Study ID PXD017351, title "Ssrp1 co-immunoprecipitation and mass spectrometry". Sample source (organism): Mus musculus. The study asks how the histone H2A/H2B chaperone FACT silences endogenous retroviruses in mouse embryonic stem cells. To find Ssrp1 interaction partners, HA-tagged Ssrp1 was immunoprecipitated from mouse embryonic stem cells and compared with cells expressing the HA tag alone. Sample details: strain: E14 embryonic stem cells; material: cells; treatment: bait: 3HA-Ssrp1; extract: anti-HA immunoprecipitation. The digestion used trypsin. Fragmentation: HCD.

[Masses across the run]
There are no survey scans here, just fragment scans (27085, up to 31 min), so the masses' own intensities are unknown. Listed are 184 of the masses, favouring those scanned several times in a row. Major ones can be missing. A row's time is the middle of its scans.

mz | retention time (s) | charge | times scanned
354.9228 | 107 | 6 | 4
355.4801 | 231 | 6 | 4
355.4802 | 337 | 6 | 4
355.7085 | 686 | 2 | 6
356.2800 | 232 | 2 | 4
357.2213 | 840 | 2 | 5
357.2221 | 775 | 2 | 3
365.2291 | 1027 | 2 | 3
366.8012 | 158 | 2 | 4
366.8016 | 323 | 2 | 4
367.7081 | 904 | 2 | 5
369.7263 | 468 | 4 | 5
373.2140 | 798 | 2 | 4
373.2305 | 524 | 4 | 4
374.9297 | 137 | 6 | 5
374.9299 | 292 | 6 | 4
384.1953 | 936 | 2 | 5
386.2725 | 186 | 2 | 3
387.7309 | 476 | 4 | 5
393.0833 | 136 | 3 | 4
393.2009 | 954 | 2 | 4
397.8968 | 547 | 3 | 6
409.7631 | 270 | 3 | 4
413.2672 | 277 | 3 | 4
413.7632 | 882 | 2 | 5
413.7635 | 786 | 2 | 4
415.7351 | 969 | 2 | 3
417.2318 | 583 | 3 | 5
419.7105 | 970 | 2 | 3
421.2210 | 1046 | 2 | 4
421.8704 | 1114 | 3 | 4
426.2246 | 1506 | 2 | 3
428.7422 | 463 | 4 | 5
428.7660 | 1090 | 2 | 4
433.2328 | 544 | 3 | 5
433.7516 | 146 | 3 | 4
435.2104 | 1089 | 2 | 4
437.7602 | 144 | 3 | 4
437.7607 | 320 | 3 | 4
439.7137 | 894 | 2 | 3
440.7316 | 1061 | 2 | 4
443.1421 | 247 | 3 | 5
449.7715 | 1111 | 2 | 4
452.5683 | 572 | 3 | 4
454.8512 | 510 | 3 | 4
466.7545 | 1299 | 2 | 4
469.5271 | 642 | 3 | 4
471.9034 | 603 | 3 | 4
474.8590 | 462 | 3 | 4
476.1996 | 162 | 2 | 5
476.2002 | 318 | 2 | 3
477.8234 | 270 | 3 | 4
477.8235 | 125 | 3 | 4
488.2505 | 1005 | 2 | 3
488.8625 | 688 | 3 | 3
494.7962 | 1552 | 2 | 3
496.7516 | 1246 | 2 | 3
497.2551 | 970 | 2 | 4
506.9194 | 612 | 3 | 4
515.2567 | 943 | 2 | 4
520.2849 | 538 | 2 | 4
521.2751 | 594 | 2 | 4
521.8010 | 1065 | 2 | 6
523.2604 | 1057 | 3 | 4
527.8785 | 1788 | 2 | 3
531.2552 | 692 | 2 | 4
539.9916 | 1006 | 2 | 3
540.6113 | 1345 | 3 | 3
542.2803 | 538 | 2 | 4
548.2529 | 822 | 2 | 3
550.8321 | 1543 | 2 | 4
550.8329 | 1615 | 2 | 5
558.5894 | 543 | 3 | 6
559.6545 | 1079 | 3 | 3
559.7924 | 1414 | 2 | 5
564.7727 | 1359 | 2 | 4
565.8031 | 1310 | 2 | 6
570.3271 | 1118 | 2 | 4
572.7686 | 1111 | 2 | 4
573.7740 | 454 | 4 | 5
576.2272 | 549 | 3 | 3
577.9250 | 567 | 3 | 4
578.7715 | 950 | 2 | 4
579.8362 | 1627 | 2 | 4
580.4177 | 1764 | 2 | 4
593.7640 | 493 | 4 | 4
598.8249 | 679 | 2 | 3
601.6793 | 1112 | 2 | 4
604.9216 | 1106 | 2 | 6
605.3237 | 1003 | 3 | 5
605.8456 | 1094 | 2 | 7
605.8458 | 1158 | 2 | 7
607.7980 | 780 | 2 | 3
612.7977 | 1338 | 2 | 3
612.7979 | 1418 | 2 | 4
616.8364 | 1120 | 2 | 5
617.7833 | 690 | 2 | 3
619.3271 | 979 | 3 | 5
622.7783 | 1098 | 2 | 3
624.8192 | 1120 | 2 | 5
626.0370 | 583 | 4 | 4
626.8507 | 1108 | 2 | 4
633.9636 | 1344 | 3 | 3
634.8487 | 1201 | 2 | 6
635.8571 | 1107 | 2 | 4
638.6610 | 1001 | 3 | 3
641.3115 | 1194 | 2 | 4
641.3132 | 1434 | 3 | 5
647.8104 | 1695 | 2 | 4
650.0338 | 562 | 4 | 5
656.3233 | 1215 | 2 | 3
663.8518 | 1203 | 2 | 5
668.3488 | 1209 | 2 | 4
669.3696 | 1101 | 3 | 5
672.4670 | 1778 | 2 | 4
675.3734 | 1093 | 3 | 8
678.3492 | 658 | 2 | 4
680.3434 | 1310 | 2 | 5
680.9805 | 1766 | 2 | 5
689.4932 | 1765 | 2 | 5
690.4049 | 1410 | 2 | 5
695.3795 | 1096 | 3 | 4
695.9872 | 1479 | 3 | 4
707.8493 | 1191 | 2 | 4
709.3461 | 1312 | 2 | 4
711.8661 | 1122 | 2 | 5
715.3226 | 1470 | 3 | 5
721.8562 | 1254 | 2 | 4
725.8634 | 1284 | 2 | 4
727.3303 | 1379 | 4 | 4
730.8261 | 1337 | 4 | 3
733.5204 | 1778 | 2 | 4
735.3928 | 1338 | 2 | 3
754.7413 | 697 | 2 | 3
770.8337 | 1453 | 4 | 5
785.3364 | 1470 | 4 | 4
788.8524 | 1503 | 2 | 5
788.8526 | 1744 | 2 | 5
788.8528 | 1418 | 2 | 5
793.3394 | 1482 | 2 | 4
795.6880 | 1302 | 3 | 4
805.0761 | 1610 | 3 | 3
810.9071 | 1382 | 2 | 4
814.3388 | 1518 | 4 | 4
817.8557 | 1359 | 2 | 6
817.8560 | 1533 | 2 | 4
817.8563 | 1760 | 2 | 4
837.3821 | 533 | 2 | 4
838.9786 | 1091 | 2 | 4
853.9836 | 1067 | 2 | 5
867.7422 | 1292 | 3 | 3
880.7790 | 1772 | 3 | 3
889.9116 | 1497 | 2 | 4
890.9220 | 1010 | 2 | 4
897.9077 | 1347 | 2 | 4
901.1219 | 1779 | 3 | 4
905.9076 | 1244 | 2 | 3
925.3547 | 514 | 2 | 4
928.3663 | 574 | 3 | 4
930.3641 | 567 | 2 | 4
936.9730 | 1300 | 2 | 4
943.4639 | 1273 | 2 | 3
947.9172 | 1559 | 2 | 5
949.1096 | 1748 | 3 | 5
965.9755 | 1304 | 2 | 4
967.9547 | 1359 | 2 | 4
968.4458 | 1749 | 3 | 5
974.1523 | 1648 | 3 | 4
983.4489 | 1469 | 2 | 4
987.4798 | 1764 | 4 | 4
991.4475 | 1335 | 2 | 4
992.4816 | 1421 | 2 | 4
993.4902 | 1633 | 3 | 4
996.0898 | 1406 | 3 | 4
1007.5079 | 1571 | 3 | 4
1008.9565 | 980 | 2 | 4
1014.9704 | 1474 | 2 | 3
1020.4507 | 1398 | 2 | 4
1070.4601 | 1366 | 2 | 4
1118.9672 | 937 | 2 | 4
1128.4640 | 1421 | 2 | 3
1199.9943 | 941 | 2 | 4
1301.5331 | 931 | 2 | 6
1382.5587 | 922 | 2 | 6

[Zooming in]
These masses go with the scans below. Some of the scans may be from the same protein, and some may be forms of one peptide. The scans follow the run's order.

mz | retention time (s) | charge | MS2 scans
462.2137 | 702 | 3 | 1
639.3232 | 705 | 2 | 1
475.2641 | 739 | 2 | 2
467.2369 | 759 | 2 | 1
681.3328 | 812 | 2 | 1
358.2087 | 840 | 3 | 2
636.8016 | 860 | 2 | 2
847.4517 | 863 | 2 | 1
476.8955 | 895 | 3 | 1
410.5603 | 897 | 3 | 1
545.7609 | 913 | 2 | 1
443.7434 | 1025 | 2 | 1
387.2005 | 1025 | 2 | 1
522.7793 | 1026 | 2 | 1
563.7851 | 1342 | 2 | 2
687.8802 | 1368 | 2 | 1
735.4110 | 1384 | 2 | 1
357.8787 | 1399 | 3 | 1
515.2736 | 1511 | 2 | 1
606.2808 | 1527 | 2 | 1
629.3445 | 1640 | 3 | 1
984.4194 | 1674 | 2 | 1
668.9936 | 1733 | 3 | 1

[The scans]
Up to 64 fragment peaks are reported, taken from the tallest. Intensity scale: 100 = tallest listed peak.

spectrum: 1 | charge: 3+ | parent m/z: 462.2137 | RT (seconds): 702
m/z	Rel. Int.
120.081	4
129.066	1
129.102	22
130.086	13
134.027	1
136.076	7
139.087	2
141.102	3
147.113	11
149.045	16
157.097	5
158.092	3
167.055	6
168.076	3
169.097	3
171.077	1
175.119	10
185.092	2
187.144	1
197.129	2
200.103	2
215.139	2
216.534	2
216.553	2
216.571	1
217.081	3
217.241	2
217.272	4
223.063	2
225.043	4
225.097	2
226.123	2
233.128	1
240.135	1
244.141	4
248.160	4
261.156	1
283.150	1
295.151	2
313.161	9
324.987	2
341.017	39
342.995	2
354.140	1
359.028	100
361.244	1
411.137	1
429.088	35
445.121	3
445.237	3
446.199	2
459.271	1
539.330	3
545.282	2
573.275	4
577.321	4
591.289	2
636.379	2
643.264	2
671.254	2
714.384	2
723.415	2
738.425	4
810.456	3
Ions assigned:
147.11 y(1)
248.16 y(2)
361.24 y(3)
577.32 y(5)
714.38 y(6)
244.14 b(2)
411.14 b(3)
671.25 b(5)
129.10 y(1)-H2O
130.09 y(1)-NH3
313.16 b(3)-H3PO4
573.28 b(5)-H3PO4
643.26 a(5)
136.08 immonium Y
Best candidate: RSS(ph)PYHSELTK (95%)
From: Protein SREK1IP1 (Srek1ip1, Q4V9W2)

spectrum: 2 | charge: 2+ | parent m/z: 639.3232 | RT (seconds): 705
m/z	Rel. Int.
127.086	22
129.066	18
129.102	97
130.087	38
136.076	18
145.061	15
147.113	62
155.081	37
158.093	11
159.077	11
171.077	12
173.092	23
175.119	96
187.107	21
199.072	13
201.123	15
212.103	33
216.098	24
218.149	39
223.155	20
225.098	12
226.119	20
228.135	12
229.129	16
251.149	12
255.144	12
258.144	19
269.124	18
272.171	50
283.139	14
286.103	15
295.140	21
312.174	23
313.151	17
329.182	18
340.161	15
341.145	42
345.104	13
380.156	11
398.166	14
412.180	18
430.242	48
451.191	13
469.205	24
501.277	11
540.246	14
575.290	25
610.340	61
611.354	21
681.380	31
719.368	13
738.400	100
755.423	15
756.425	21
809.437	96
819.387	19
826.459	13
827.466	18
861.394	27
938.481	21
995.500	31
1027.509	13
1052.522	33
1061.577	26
Ions assigned:
175.12 y(1)
312.17 y(2)
610.34 y(6)
681.38 y(7)
738.40 y(8)
809.44 y(9)
938.48 y(10)
995.50 y(11)
1052.52 y(12)
575.29 y(13)++
129.07 b(2)
226.12 b(3)
283.14 b(4)
340.16 b(5)
469.21 b(6)
540.25 b(7)
158.09 y(1)-NH3
451.19 b(6)-H2O
255.14 a(4)
212.10 internal GPG
269.12 internal GPGG
341.15 internal PGGE
412.18 internal PGGEA
Best candidate: AGPGGEAGAGGALHR (99%)
From: Zinc finger protein 219 (Znf219, Q6IQX8)

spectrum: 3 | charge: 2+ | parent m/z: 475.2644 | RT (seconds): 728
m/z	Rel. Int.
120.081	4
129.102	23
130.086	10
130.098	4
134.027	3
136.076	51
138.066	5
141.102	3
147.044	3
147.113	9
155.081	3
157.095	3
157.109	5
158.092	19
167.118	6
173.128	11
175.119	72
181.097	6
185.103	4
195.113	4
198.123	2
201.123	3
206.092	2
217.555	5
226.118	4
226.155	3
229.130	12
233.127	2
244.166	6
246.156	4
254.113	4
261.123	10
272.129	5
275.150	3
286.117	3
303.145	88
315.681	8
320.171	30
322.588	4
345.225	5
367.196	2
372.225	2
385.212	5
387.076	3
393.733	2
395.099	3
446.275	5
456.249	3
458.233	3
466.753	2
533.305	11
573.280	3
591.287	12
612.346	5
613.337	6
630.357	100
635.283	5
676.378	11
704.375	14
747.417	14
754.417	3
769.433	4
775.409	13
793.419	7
Ions assigned:
175.12 y(1)
246.16 y(2)
446.28 y(4)
533.31 y(5)
630.36 y(6)
315.68 y(6)++
393.73 y(7)++
320.17 b(2)
591.29 b(5)
704.38 b(6)
775.41 b(7)
157.11 y(1)-H2O
158.09 y(1)-NH3
229.13 y(2)-NH3
612.35 y(6)-H2O
769.43 y(7)-NH3
303.15 b(2)-NH3
573.28 b(5)-H2O
676.38 a(6)
747.42 a(7)
466.75 precursor-NH3++
173.13 internal SL-CO
201.12 internal SL
136.08 immonium Y
Best candidate: YRPSSLAR (99%)
From: Replication factor C subunit 3 (Rfc3, Q8R323)

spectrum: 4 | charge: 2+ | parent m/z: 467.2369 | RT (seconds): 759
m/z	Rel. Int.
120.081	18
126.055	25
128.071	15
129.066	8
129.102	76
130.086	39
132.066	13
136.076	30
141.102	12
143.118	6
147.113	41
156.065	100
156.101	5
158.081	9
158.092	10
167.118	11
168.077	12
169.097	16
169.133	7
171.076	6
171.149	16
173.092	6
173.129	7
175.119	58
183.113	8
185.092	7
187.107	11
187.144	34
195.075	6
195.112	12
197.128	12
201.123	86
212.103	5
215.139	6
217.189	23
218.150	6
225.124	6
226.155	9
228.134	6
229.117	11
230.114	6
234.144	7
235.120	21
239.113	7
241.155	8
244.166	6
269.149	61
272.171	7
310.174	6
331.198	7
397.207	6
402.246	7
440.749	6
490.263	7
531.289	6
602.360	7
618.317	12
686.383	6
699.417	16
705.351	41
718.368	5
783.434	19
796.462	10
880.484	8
Ions assigned:
175.12 y(1)
402.25 y(3)
531.29 y(4)
618.32 y(5)
705.35 y(6)
229.12 b(2)
158.09 y(1)-NH3
201.12 a(2)
Best candidate: DLSSEQVR (98%)
From: Centrosomal protein of 128 kDa (Cep128, Q8BI22)

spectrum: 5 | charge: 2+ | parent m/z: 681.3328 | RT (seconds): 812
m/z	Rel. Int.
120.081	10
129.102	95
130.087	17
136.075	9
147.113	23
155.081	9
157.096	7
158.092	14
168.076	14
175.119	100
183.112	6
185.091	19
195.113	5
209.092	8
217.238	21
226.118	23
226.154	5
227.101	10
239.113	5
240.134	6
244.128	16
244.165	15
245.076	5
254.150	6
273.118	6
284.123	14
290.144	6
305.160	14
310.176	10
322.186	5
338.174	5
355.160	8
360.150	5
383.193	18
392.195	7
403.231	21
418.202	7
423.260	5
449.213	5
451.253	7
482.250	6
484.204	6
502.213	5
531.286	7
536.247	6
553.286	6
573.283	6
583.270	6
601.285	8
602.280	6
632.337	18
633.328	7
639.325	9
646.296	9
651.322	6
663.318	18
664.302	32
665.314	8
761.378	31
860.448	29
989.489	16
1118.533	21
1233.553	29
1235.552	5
Ions assigned:
175.12 y(1)
290.14 y(2)
418.20 y(3)
531.29 y(4)
632.34 y(5)
761.38 y(6)
860.45 y(7)
989.49 y(8)
1118.53 y(9)
1233.55 y(10)
244.13 b(2)
502.21 b(4)
601.29 b(5)
158.09 y(1)-NH3
273.12 y(2)-NH3
226.12 b(2)-H2O
227.10 b(2)-NH3
355.16 b(3)-H2O
484.20 b(4)-H2O
583.27 b(5)-H2O
573.28 a(5)
245.08 internal DE
Best candidate: KDEEVETLQDR (99%)
From: Centrosomal protein of 128 kDa (Cep128, Q8BI22)

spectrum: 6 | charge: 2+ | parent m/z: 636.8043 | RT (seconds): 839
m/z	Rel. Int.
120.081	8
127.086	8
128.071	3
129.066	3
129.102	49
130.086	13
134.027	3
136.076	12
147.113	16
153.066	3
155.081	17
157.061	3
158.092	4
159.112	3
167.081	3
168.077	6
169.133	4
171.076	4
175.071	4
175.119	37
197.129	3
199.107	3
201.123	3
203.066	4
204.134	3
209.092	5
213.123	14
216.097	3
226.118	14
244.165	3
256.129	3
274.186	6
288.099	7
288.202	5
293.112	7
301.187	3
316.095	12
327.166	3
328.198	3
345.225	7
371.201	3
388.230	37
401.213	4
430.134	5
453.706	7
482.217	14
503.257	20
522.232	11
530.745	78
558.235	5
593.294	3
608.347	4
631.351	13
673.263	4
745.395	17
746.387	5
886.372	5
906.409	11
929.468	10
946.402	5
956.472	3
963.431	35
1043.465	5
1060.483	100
Ions assigned:
175.12 y(1)
274.19 y(2)
388.23 y(3)
503.26 y(4)
631.35 y(5)
745.40 y(6)
906.41 y(7)
453.71 y(7)++
963.43 y(8)
482.22 y(8)++
1060.48 y(9)
530.75 y(9)++
213.12 b(2)
158.09 y(1)-NH3
371.20 y(3)-NH3
946.40 y(8)-NH3
1043.47 y(9)-NH3
522.23 y(9)-NH3++
127.09 internal PG-CO
155.08 internal PG
169.13 internal VP-CO
197.13 internal VP
316.10 internal PGC[+58.0055]
558.24 internal PGC[+58.0055]NK
673.26 internal PGC[+58.0055]NKD
Best candidate: [+42.0106]-AVPGC[+58.0055]NKDNVR (90%)
From: Protein SREK1IP1 (Srek1ip1, Q4V9W2)

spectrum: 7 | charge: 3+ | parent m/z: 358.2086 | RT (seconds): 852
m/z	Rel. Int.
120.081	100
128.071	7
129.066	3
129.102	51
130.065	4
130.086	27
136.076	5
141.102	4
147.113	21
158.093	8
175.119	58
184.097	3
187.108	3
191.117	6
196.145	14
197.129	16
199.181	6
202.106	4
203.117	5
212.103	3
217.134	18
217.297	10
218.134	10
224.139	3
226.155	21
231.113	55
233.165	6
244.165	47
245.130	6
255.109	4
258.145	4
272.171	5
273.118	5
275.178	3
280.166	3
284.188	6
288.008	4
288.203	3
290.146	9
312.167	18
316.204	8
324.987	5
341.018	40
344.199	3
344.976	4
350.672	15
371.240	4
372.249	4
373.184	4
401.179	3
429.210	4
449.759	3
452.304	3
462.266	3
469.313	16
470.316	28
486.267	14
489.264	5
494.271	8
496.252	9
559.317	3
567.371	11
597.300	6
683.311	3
Ions assigned:
147.11 y(1)
559.32 y(5)
280.17 y(5)++
344.20 y(6)++
129.10 b(2)++
130.09 y(1)-NH3
Best candidate: KKEQANNIK (55%)
From: tRNA pseudouridine(38/39) synthase (Pus3, Q9JI38), if the peptide is right

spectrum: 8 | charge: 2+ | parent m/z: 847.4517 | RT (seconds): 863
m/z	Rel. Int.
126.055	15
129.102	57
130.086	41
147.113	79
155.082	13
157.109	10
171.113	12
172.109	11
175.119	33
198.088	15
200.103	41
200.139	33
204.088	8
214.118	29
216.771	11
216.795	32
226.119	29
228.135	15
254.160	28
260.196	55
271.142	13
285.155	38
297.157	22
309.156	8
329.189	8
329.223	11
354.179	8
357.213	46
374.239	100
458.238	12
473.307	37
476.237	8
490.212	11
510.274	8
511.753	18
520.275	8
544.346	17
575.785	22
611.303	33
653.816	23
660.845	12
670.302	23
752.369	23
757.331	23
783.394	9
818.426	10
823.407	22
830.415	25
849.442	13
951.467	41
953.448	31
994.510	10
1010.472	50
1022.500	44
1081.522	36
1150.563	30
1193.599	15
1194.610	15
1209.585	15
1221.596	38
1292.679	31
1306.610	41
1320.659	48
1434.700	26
Ions assigned:
147.11 y(1)
260.20 y(2)
374.24 y(3)
473.31 y(4)
544.35 y(5)
254.16 b(2)
752.37 b(8)
823.41 b(9)
951.47 b(10)
476.24 b(10)++
1022.50 b(11)
511.75 b(11)++
1150.56 b(12)
575.79 b(12)++
1221.60 b(13)
611.30 b(13)++
1320.66 b(14)
660.85 b(14)++
1434.70 b(15)
129.10 y(1)-H2O
130.09 y(1)-NH3
357.21 y(3)-NH3
994.51 a(11)
1193.60 a(13)
155.08 internal PG
171.11 internal AV
172.11 internal AQ-CO
200.10 internal AQ
200.14 internal NI-CO
214.12 internal VN
228.14 internal NI
271.14 internal AQA
285.16 internal AVN
309.16 internal PGGP
1194.61 a(13) isotope
Best candidate: RPGGPTGEAQAQAVNIK (99%)
From: LLGL scribble cell polarity complex component 2 (Llgl2, Q3TJ91)

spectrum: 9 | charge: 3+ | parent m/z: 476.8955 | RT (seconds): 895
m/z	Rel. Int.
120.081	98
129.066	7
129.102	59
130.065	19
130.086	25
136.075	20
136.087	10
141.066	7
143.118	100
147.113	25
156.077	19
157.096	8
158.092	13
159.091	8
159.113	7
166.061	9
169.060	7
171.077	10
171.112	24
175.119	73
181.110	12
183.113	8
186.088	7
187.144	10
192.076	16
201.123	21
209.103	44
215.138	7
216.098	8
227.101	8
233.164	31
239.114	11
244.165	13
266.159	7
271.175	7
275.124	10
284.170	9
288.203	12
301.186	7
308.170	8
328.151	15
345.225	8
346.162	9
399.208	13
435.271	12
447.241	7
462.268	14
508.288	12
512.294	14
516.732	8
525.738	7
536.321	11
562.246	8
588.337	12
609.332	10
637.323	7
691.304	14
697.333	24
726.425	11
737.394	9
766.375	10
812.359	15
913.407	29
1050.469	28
Ions assigned:
175.12 y(1)
288.20 y(2)
435.27 y(3)
536.32 y(4)
697.33 y(5)
812.36 y(6)
913.41 y(7)
1050.47 y(8)
525.74 y(8)++
171.11 b(2)
158.09 y(1)-NH3
271.18 y(2)-NH3
516.73 y(8)-H2O++
143.12 a(2)
181.11 internal AH-CO
209.10 internal AH
239.11 internal HT
275.12 internal HH
308.17 internal VAH
346.16 internal AHH
120.08 immonium F
Best candidate: AVAHHTDC[+58.0055]TFIR (90%)
From: 26S proteasome regulatory subunit 8 (Psmc5, P62196)

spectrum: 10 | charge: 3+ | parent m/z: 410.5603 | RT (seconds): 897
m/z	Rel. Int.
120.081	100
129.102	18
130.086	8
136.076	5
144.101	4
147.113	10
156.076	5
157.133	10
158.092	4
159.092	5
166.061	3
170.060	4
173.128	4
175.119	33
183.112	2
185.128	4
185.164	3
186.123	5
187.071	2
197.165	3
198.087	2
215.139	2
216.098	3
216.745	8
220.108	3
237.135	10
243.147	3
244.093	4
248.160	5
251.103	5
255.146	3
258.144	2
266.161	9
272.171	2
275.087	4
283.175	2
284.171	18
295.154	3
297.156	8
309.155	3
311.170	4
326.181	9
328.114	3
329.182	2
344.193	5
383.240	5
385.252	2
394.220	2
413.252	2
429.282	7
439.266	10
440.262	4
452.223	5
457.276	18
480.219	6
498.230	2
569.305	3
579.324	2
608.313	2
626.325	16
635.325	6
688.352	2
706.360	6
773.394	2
Ions assigned:
147.11 y(1)
284.17 y(2)
383.24 y(3)
569.31 y(5)
626.33 y(6)
773.39 y(7)
186.12 b(2)
243.15 b(3)
344.19 b(4)
457.28 b(5)
129.10 y(1)-H2O
130.09 y(1)-NH3
266.16 y(2)-H2O
608.31 y(6)-H2O
326.18 b(4)-H2O
439.27 b(5)-H2O
429.28 a(5)
187.07 internal GE
198.09 internal GGT-H2O
215.14 internal TL
216.10 internal GGT
237.14 internal VH
244.09 internal GGE
329.18 internal GGTL
120.08 immonium F
Best candidate: KGGTLFGGEVHK (99%)
From: Lamina-associated polypeptide 2, isoforms alpha/zeta (Tmpo, Q61033)

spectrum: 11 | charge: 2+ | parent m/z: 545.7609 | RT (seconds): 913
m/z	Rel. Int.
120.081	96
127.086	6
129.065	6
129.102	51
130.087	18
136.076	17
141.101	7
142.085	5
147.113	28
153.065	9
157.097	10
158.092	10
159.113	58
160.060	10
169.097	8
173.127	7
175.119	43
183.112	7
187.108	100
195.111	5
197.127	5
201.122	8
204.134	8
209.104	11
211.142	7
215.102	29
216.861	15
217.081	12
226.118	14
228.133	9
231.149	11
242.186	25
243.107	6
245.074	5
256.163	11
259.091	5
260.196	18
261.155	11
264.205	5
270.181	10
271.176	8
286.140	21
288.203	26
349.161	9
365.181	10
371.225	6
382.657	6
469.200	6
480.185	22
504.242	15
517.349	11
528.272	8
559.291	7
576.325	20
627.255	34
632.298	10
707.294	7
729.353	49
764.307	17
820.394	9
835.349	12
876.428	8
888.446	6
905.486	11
Ions assigned:
175.12 y(1)
480.19 y(4)
627.26 y(5)
764.31 y(6)
382.66 y(6)++
835.35 y(7)
157.10 b(2)
256.16 b(3)
158.09 y(1)-NH3
129.10 a(2)
228.13 internal GVA
120.08 immonium F
Best candidate: VGVAHFGSC[+58.0055]R (90%)
From: LLGL scribble cell polarity complex component 2 (Llgl2, Q3TJ91)

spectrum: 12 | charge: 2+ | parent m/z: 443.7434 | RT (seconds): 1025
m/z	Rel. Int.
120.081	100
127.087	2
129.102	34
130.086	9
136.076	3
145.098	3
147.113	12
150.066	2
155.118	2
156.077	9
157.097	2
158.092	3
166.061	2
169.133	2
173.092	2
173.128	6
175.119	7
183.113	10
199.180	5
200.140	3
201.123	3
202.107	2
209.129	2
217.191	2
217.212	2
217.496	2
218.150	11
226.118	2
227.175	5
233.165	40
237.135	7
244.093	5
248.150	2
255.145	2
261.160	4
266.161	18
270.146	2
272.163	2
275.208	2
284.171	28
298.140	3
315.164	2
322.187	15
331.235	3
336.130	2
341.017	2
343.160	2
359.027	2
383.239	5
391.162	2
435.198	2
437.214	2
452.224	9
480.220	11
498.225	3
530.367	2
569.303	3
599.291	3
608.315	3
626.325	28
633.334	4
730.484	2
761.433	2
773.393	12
Compared with scan 10, the neutral mass is about 343.19 Da lighter. The peaks in common include that scan's y(1), y(2), y(3), y(5), y(6) and y(7).
Ions assigned:
147.11 y(1)
284.17 y(2)
383.24 y(3)
569.30 y(5)
626.33 y(6)
773.39 y(7)
261.16 b(2)
129.10 y(1)-H2O
130.09 y(1)-NH3
266.16 y(2)-H2O
608.32 y(6)-H2O
233.17 a(2)
237.14 internal VH
244.09 internal GGE
343.16 internal GGEV
391.16 internal FGGE
120.08 immonium F
Best candidate: LFGGEVHK (99%)
From: Lamina-associated polypeptide 2, isoforms alpha/zeta (Tmpo, Q61033)

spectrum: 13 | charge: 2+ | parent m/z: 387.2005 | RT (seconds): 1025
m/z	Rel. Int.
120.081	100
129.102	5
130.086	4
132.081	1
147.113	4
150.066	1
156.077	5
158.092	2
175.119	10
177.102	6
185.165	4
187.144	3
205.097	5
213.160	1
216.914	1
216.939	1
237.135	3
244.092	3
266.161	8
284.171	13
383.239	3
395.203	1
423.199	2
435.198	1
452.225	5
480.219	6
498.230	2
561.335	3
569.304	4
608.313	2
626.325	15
Compared with scan 12, this peptide measures about 113.09 Da lighter. The peaks in common include scan 12's y(1), y(2), y(3), y(5) and y(6).
Ions assigned:
147.11 y(1)
284.17 y(2)
383.24 y(3)
569.30 y(5)
626.33 y(6)
205.10 b(2)
129.10 y(1)-H2O
130.09 y(1)-NH3
266.16 y(2)-H2O
608.31 y(6)-H2O
177.10 a(2)
237.14 internal VH
244.09 internal GGE
423.20 internal GEVH
120.08 immonium F
Best candidate: FGGEVHK (99%)
From: Lamina-associated polypeptide 2, isoforms alpha/zeta (Tmpo, Q61033)

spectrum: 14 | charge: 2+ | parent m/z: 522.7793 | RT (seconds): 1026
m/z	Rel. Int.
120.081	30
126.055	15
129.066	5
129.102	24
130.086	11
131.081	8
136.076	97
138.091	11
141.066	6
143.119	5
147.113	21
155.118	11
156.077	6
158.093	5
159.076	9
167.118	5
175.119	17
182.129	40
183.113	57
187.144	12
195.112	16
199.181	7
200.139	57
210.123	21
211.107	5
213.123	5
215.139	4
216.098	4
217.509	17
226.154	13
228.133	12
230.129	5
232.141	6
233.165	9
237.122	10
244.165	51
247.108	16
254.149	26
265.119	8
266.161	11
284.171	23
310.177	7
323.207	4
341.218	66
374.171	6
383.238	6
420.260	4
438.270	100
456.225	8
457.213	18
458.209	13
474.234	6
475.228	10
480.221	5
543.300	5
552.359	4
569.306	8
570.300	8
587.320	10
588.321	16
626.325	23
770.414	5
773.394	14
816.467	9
Against scan 12, the neutral mass is about 158.07 Da heavier. Recurring here: that scan's y(1), y(2), y(3), y(5), y(6) and y(7).
Ions assigned:
147.11 y(1)
284.17 y(2)
383.24 y(3)
569.31 y(5)
626.33 y(6)
773.39 y(7)
159.08 b(2)
129.10 y(1)-H2O
130.09 y(1)-NH3
266.16 y(2)-H2O
141.07 b(2)-H2O
254.15 b(3)-H2O
131.08 a(2)
244.17 a(3)
120.08 immonium F
Best candidate: GTLFGGEVHK (99%)
From: Lamina-associated polypeptide 2, isoforms alpha/zeta (Tmpo, Q61033)

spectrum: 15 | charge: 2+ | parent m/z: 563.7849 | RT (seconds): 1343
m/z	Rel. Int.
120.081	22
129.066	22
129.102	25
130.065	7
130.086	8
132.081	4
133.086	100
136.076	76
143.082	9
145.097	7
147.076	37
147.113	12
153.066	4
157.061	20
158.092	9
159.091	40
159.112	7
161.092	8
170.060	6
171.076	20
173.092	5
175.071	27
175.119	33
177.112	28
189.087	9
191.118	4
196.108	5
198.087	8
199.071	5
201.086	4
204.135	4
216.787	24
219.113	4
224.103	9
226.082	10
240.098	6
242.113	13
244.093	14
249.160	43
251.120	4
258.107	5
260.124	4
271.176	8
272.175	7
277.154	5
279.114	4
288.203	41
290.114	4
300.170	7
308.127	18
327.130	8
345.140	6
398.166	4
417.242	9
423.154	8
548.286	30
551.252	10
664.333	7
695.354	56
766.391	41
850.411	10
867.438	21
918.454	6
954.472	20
Ions assigned:
147.11 y(1)
308.13 y(2)
423.15 y(3)
551.25 y(4)
664.33 y(5)
850.41 y(6)
277.15 b(2)
129.10 y(1)-H2O
130.09 y(1)-NH3
290.11 y(2)-H2O
249.16 a(2)
136.08 immonium Y
159.09 immonium W
Best candidate: YLWLKDC[+58.0055]K (90%)
From: Lamina-associated polypeptide 2, isoforms alpha/zeta (Tmpo, Q61033)

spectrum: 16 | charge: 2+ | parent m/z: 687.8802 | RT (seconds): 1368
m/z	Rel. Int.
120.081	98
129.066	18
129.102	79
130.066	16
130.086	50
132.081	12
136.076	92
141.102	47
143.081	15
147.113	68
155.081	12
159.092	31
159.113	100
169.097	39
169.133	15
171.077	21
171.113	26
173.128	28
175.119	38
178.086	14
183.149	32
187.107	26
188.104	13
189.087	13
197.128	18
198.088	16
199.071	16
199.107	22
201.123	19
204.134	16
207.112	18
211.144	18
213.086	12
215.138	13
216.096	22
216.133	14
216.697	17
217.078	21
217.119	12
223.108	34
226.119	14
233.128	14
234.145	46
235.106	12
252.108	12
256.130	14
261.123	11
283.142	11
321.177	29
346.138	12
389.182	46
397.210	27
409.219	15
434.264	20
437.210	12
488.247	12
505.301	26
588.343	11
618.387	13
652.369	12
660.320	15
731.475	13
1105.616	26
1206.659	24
Ions assigned:
147.11 y(1)
234.15 y(2)
321.18 y(3)
434.26 y(4)
505.30 y(5)
618.39 y(6)
731.48 y(7)
1105.62 y(11)
1206.66 y(12)
652.37 y(13)++
169.10 b(2)
129.10 y(1)-H2O
130.09 y(1)-NH3
216.13 y(2)-H2O
217.12 y(2)-NH3
141.10 a(2)
256.13 internal PTG
Best candidate: APTGSTELLALSSK (99%)
From: Fanconi anemia core complex-associated protein 100 (Faap100, A2ACJ2)

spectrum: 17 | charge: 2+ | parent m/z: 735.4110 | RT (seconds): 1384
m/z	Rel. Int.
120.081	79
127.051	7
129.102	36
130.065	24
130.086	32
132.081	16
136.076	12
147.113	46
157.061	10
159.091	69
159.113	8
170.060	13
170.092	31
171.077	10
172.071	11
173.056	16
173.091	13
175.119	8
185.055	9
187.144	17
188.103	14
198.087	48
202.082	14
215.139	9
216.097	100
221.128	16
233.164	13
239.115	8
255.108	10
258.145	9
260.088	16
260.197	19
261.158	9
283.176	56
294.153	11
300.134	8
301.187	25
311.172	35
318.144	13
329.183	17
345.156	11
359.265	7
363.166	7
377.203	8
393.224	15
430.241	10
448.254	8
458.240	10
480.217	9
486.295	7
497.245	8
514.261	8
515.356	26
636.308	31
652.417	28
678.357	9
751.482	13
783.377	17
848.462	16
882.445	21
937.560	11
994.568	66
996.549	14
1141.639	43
Ions assigned:
147.11 y(1)
260.20 y(2)
359.27 y(3)
515.36 y(4)
652.42 y(5)
751.48 y(6)
994.57 y(9)
1141.64 y(10)
216.10 b(3)
329.18 b(4)
129.10 y(1)-H2O
130.09 y(1)-NH3
198.09 b(3)-H2O
311.17 b(4)-H2O
458.24 b(5)-H2O
188.10 a(3)
301.19 a(4)
187.14 internal TL-CO
215.14 internal TL
233.16 internal LF-CO
261.16 internal LF
393.22 internal VHK(fo)
120.08 immonium F
Best candidate: GGTLFGGEVHK(fo)VIK (90%)
From: Lamina-associated polypeptide 2, isoforms alpha/zeta (Tmpo, Q61033)

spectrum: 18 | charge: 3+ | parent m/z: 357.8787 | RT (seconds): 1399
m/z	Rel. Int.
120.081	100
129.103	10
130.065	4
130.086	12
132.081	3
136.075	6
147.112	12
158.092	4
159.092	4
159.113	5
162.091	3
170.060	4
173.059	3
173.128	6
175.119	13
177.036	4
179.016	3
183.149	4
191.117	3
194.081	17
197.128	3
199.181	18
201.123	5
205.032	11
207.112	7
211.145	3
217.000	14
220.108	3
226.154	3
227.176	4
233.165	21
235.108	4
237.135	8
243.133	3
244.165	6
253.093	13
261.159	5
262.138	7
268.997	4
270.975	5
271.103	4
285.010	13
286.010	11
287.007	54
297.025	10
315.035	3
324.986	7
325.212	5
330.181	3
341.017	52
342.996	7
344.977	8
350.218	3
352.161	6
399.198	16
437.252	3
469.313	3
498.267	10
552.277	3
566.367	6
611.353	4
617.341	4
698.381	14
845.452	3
Ions assigned:
147.11 y(1)
262.14 y(2)
399.20 y(3)
498.27 y(4)
611.35 y(5)
698.38 y(6)
845.45 y(7)
227.18 b(2)
129.10 y(1)-H2O
130.09 y(1)-NH3
199.18 a(2)
350.22 internal IVH
352.16 internal VHD
437.25 internal SIVH
120.08 immonium F
Best candidate: ILFSIVHDK (99%)
From: General transcription factor II-I repeat domain-containing protein 1 (Gtf2ird1, Q9JI57)

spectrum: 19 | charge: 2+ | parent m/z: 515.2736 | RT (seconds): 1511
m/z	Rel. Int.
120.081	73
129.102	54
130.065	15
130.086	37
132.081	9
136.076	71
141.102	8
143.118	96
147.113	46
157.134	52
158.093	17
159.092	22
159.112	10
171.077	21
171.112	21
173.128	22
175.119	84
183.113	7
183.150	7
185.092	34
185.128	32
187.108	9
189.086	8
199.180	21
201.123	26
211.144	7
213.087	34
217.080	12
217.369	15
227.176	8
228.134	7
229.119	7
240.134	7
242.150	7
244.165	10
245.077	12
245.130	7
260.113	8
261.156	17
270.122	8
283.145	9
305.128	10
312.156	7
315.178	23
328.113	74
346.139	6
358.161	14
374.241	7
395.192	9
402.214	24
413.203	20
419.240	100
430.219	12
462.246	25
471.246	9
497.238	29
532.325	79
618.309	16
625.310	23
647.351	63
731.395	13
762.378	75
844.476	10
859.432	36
Ions assigned:
175.12 y(1)
419.24 y(3)
532.33 y(4)
647.35 y(5)
762.38 y(6)
859.43 y(7)
430.22 y(7)++
171.11 b(2)
158.09 y(1)-NH3
402.21 y(3)-NH3
315.18 y(5)-H2O++
143.12 a(2)
183.15 internal LP-CO
185.09 internal PD-CO
201.12 internal DI-CO
211.14 internal LP
213.09 internal PD
229.12 internal DI
245.13 internal PF
328.11 internal PDD
120.08 immonium F
Best candidate: GLPDDIPFR (99%)
From: General transcription factor II-I repeat domain-containing protein 1 (Gtf2ird1, Q9JI57)

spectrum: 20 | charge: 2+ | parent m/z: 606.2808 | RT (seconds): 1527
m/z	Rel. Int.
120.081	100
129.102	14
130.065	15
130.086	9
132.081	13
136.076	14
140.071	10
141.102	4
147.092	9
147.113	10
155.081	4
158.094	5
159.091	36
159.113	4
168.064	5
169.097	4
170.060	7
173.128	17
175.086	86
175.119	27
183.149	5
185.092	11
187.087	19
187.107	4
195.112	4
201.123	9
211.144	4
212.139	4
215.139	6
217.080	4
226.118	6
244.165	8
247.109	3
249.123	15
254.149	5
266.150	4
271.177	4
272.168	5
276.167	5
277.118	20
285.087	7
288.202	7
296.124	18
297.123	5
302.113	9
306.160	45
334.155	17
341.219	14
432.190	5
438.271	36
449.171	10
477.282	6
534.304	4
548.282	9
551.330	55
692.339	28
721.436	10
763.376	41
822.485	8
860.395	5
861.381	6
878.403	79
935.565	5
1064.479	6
Ions assigned:
175.12 y(1)
288.20 y(2)
548.28 y(4)
692.34 y(6)
763.38 y(7)
878.40 y(8)
1064.48 y(9)
334.16 b(2)
158.09 y(1)-NH3
271.18 y(2)-NH3
432.19 y(3)-NH3
860.40 y(8)-H2O
861.38 y(8)-NH3
306.16 a(2)
302.11 internal WD
120.08 immonium F
159.09 immonium W
Best candidate: FWDASGVC[+58.0055]LR (90%)
From: LLGL scribble cell polarity complex component 2 (Llgl2, Q3TJ91)

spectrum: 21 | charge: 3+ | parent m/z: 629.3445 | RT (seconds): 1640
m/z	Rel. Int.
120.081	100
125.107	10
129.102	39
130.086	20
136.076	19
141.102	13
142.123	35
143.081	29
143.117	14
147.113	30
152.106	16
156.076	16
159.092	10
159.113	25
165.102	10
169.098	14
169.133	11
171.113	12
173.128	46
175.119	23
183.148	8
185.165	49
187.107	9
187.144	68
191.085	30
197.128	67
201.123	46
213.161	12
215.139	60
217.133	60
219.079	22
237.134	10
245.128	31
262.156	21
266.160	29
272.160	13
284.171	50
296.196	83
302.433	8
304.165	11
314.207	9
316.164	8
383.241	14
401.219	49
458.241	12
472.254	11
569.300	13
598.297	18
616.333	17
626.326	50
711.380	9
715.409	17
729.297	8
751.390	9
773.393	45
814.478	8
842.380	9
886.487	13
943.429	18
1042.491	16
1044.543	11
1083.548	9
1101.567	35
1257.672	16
Against scan 10, the neutral mass is about 656.35 Da heavier. Recurring here: scan 10's y(1), y(2), y(3), y(5), y(6) and y(7).
Ions assigned:
147.11 y(1)
284.17 y(2)
383.24 y(3)
569.30 y(5)
626.33 y(6)
773.39 y(7)
886.49 y(8)
1044.54 y(10)
1101.57 y(11)
1257.67 y(12)
751.39 y(14)++
215.14 b(2)
314.21 b(3)
129.10 y(1)-H2O
130.09 y(1)-NH3
266.16 y(2)-H2O
1083.55 y(11)-H2O
197.13 b(2)-H2O
296.20 b(3)-H2O
187.14 a(2)
141.10 internal AP-CO
143.12 internal VA-CO
169.10 internal AP
171.11 internal VA
173.13 internal TV-CO
201.12 internal TV
217.13 internal PF-CO
237.13 internal VH
245.13 internal PF
272.16 internal TVA
304.17 internal FK(fo)
316.16 internal APF
401.22 internal PFK(fo)
458.24 internal PFK(fo)G
472.25 internal APFK(fo)
120.08 immonium F
Best candidate: LTVAPFK(fo)GGTLFGGEVHK (90%)
From: Lamina-associated polypeptide 2, isoforms alpha/zeta (Tmpo, Q61033)

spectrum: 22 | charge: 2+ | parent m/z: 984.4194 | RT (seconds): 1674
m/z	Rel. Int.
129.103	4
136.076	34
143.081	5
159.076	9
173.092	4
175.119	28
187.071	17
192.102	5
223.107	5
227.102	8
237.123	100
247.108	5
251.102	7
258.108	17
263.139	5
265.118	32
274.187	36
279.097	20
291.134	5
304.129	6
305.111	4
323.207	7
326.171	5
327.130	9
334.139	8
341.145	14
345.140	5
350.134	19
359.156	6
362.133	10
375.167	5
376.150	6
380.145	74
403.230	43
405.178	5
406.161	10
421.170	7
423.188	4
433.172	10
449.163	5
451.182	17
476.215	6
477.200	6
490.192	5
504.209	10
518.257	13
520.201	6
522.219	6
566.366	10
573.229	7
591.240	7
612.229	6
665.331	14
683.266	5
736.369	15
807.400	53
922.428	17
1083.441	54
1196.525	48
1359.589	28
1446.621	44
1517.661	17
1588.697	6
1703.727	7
Ions assigned:
175.12 y(1)
274.19 y(2)
403.23 y(3)
518.26 y(4)
665.33 y(5)
736.37 y(6)
807.40 y(7)
922.43 y(8)
1083.44 y(9)
1196.53 y(10)
1359.59 y(11)
1446.62 y(12)
1517.66 y(13)
1588.70 y(14)
1703.73 y(15)
265.12 b(2)
380.15 b(3)
451.18 b(4)
522.22 b(5)
247.11 b(2)-H2O
362.13 b(3)-H2O
433.17 b(4)-H2O
504.21 b(5)-H2O
591.24 b(6)-H2O
237.12 a(2)
423.19 a(4)
143.08 internal AA
159.08 internal AS
187.07 internal DA
223.11 internal SY-CO
251.10 internal SY
258.11 internal DAA
279.10 internal YD
334.14 internal AFD
345.14 internal DAAS
350.13 internal YDA
405.18 internal DAAF
421.17 internal YDAA
136.08 immonium Y
Best candidate: TYDAASYLC[+58.0055]DAAFDEVR (90%)
From: Lamina-associated polypeptide 2, isoforms alpha/zeta (Tmpo, Q61033)

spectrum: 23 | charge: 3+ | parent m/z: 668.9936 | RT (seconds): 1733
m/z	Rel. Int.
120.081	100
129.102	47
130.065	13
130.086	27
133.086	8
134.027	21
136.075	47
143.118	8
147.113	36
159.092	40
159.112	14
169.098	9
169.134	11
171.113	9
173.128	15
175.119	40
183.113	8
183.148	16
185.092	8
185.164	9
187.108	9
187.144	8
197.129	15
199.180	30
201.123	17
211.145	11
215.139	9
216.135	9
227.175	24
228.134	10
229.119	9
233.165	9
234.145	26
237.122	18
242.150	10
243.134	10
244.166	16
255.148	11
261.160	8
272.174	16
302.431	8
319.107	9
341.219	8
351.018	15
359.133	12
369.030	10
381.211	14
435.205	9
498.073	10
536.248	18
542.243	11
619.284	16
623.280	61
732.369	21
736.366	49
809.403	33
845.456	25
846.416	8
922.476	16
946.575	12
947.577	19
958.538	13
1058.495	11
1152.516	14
Ions assigned:
175.12 y(1)
435.21 y(3)
536.25 y(4)
623.28 y(5)
736.37 y(6)
542.24 y(9)++
197.13 b(2)
809.40 b(8)
922.48 b(9)
319.11 y(2)-NH3
1152.52 b(11)-H2O
169.13 a(2)
Best candidate: VPAPSIEDIC[+58.0055]SVLSTVC[+58.0055]R (90%)
From: Replication factor C subunit 3 (Rfc3, Q8R323)

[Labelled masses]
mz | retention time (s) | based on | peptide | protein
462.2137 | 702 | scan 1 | RSS(ph)PYHSELTK | Srek1ip1
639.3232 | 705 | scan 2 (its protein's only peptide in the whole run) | AGPGGEAGAGGALHR | Znf219 (rests on one peptide)
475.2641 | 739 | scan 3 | YRPSSLAR | Rfc3
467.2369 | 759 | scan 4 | DLSSEQVR | Cep128
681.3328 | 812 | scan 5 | KDEEVETLQDR | Cep128
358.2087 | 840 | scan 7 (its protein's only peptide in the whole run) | KKEQANNIK (uncertain) | Pus3, if the peptide is right (rests on one peptide)
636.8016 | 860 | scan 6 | [+42.0106]-AVPGC[+58.0055]NKDNVR | Srek1ip1
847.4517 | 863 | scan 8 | RPGGPTGEAQAQAVNIK | Llgl2
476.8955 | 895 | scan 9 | AVAHHTDC[+58.0055]TFIR | Psmc5
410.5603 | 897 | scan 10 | KGGTLFGGEVHK | Tmpo
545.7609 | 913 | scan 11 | VGVAHFGSC[+58.0055]R | Llgl2
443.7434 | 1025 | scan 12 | LFGGEVHK | Tmpo
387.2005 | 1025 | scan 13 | FGGEVHK | Tmpo
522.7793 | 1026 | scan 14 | GTLFGGEVHK | Tmpo
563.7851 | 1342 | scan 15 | YLWLKDC[+58.0055]K | Tmpo
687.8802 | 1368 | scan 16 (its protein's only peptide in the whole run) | APTGSTELLALSSK | Faap100 (rests on one peptide)
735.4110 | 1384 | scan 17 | GGTLFGGEVHK(fo)VIK | Tmpo
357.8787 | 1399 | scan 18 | ILFSIVHDK | Gtf2ird1
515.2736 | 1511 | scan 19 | GLPDDIPFR | Gtf2ird1
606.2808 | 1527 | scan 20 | FWDASGVC[+58.0055]LR | Llgl2
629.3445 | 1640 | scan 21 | LTVAPFK(fo)GGTLFGGEVHK | Tmpo
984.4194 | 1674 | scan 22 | TYDAASYLC[+58.0055]DAAFDEVR | Tmpo
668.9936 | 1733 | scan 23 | VPAPSIEDIC[+58.0055]SVLSTVC[+58.0055]R | Rfc3

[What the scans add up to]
- Scans 1 and 6: 2 peptides of Protein SREK1IP1 (Srek1ip1, Q4V9W2). These scans cover residues 2-12 and 142-152 of its 153 residues.
- Scans 3 and 23: 2 peptides of Replication factor C subunit 3 (Rfc3, Q8R323). These scans cover residues 8-15 and 184-201 of its 356 residues.
- Scans 4 and 5: 2 peptides of Centrosomal protein of 128 kDa (Cep128, Q8BI22). These scans cover residues 169-176 and 943-953 of its 1102 residues.
- Scans 8, 11 and 20: 3 peptides of LLGL scribble cell polarity complex component 2 (Llgl2, Q3TJ91). These scans cover residues 449-458, 668-684 and 848-857 of its 1027 residues.
- Scans 10, 12, 13, 14, 15, 17, 21 and 22: 8 peptides of Lamina-associated polypeptide 2, isoforms alpha/zeta (Tmpo, Q61033). These scans cover residues 620-636, 651-658 and 667-687 of its 693 residues.
- Scans 18 and 19: 2 peptides of General transcription factor II-I repeat domain-containing protein 1 (Gtf2ird1, Q9JI57). These scans cover residues 326-334 and 854-862 of its 1104 residues.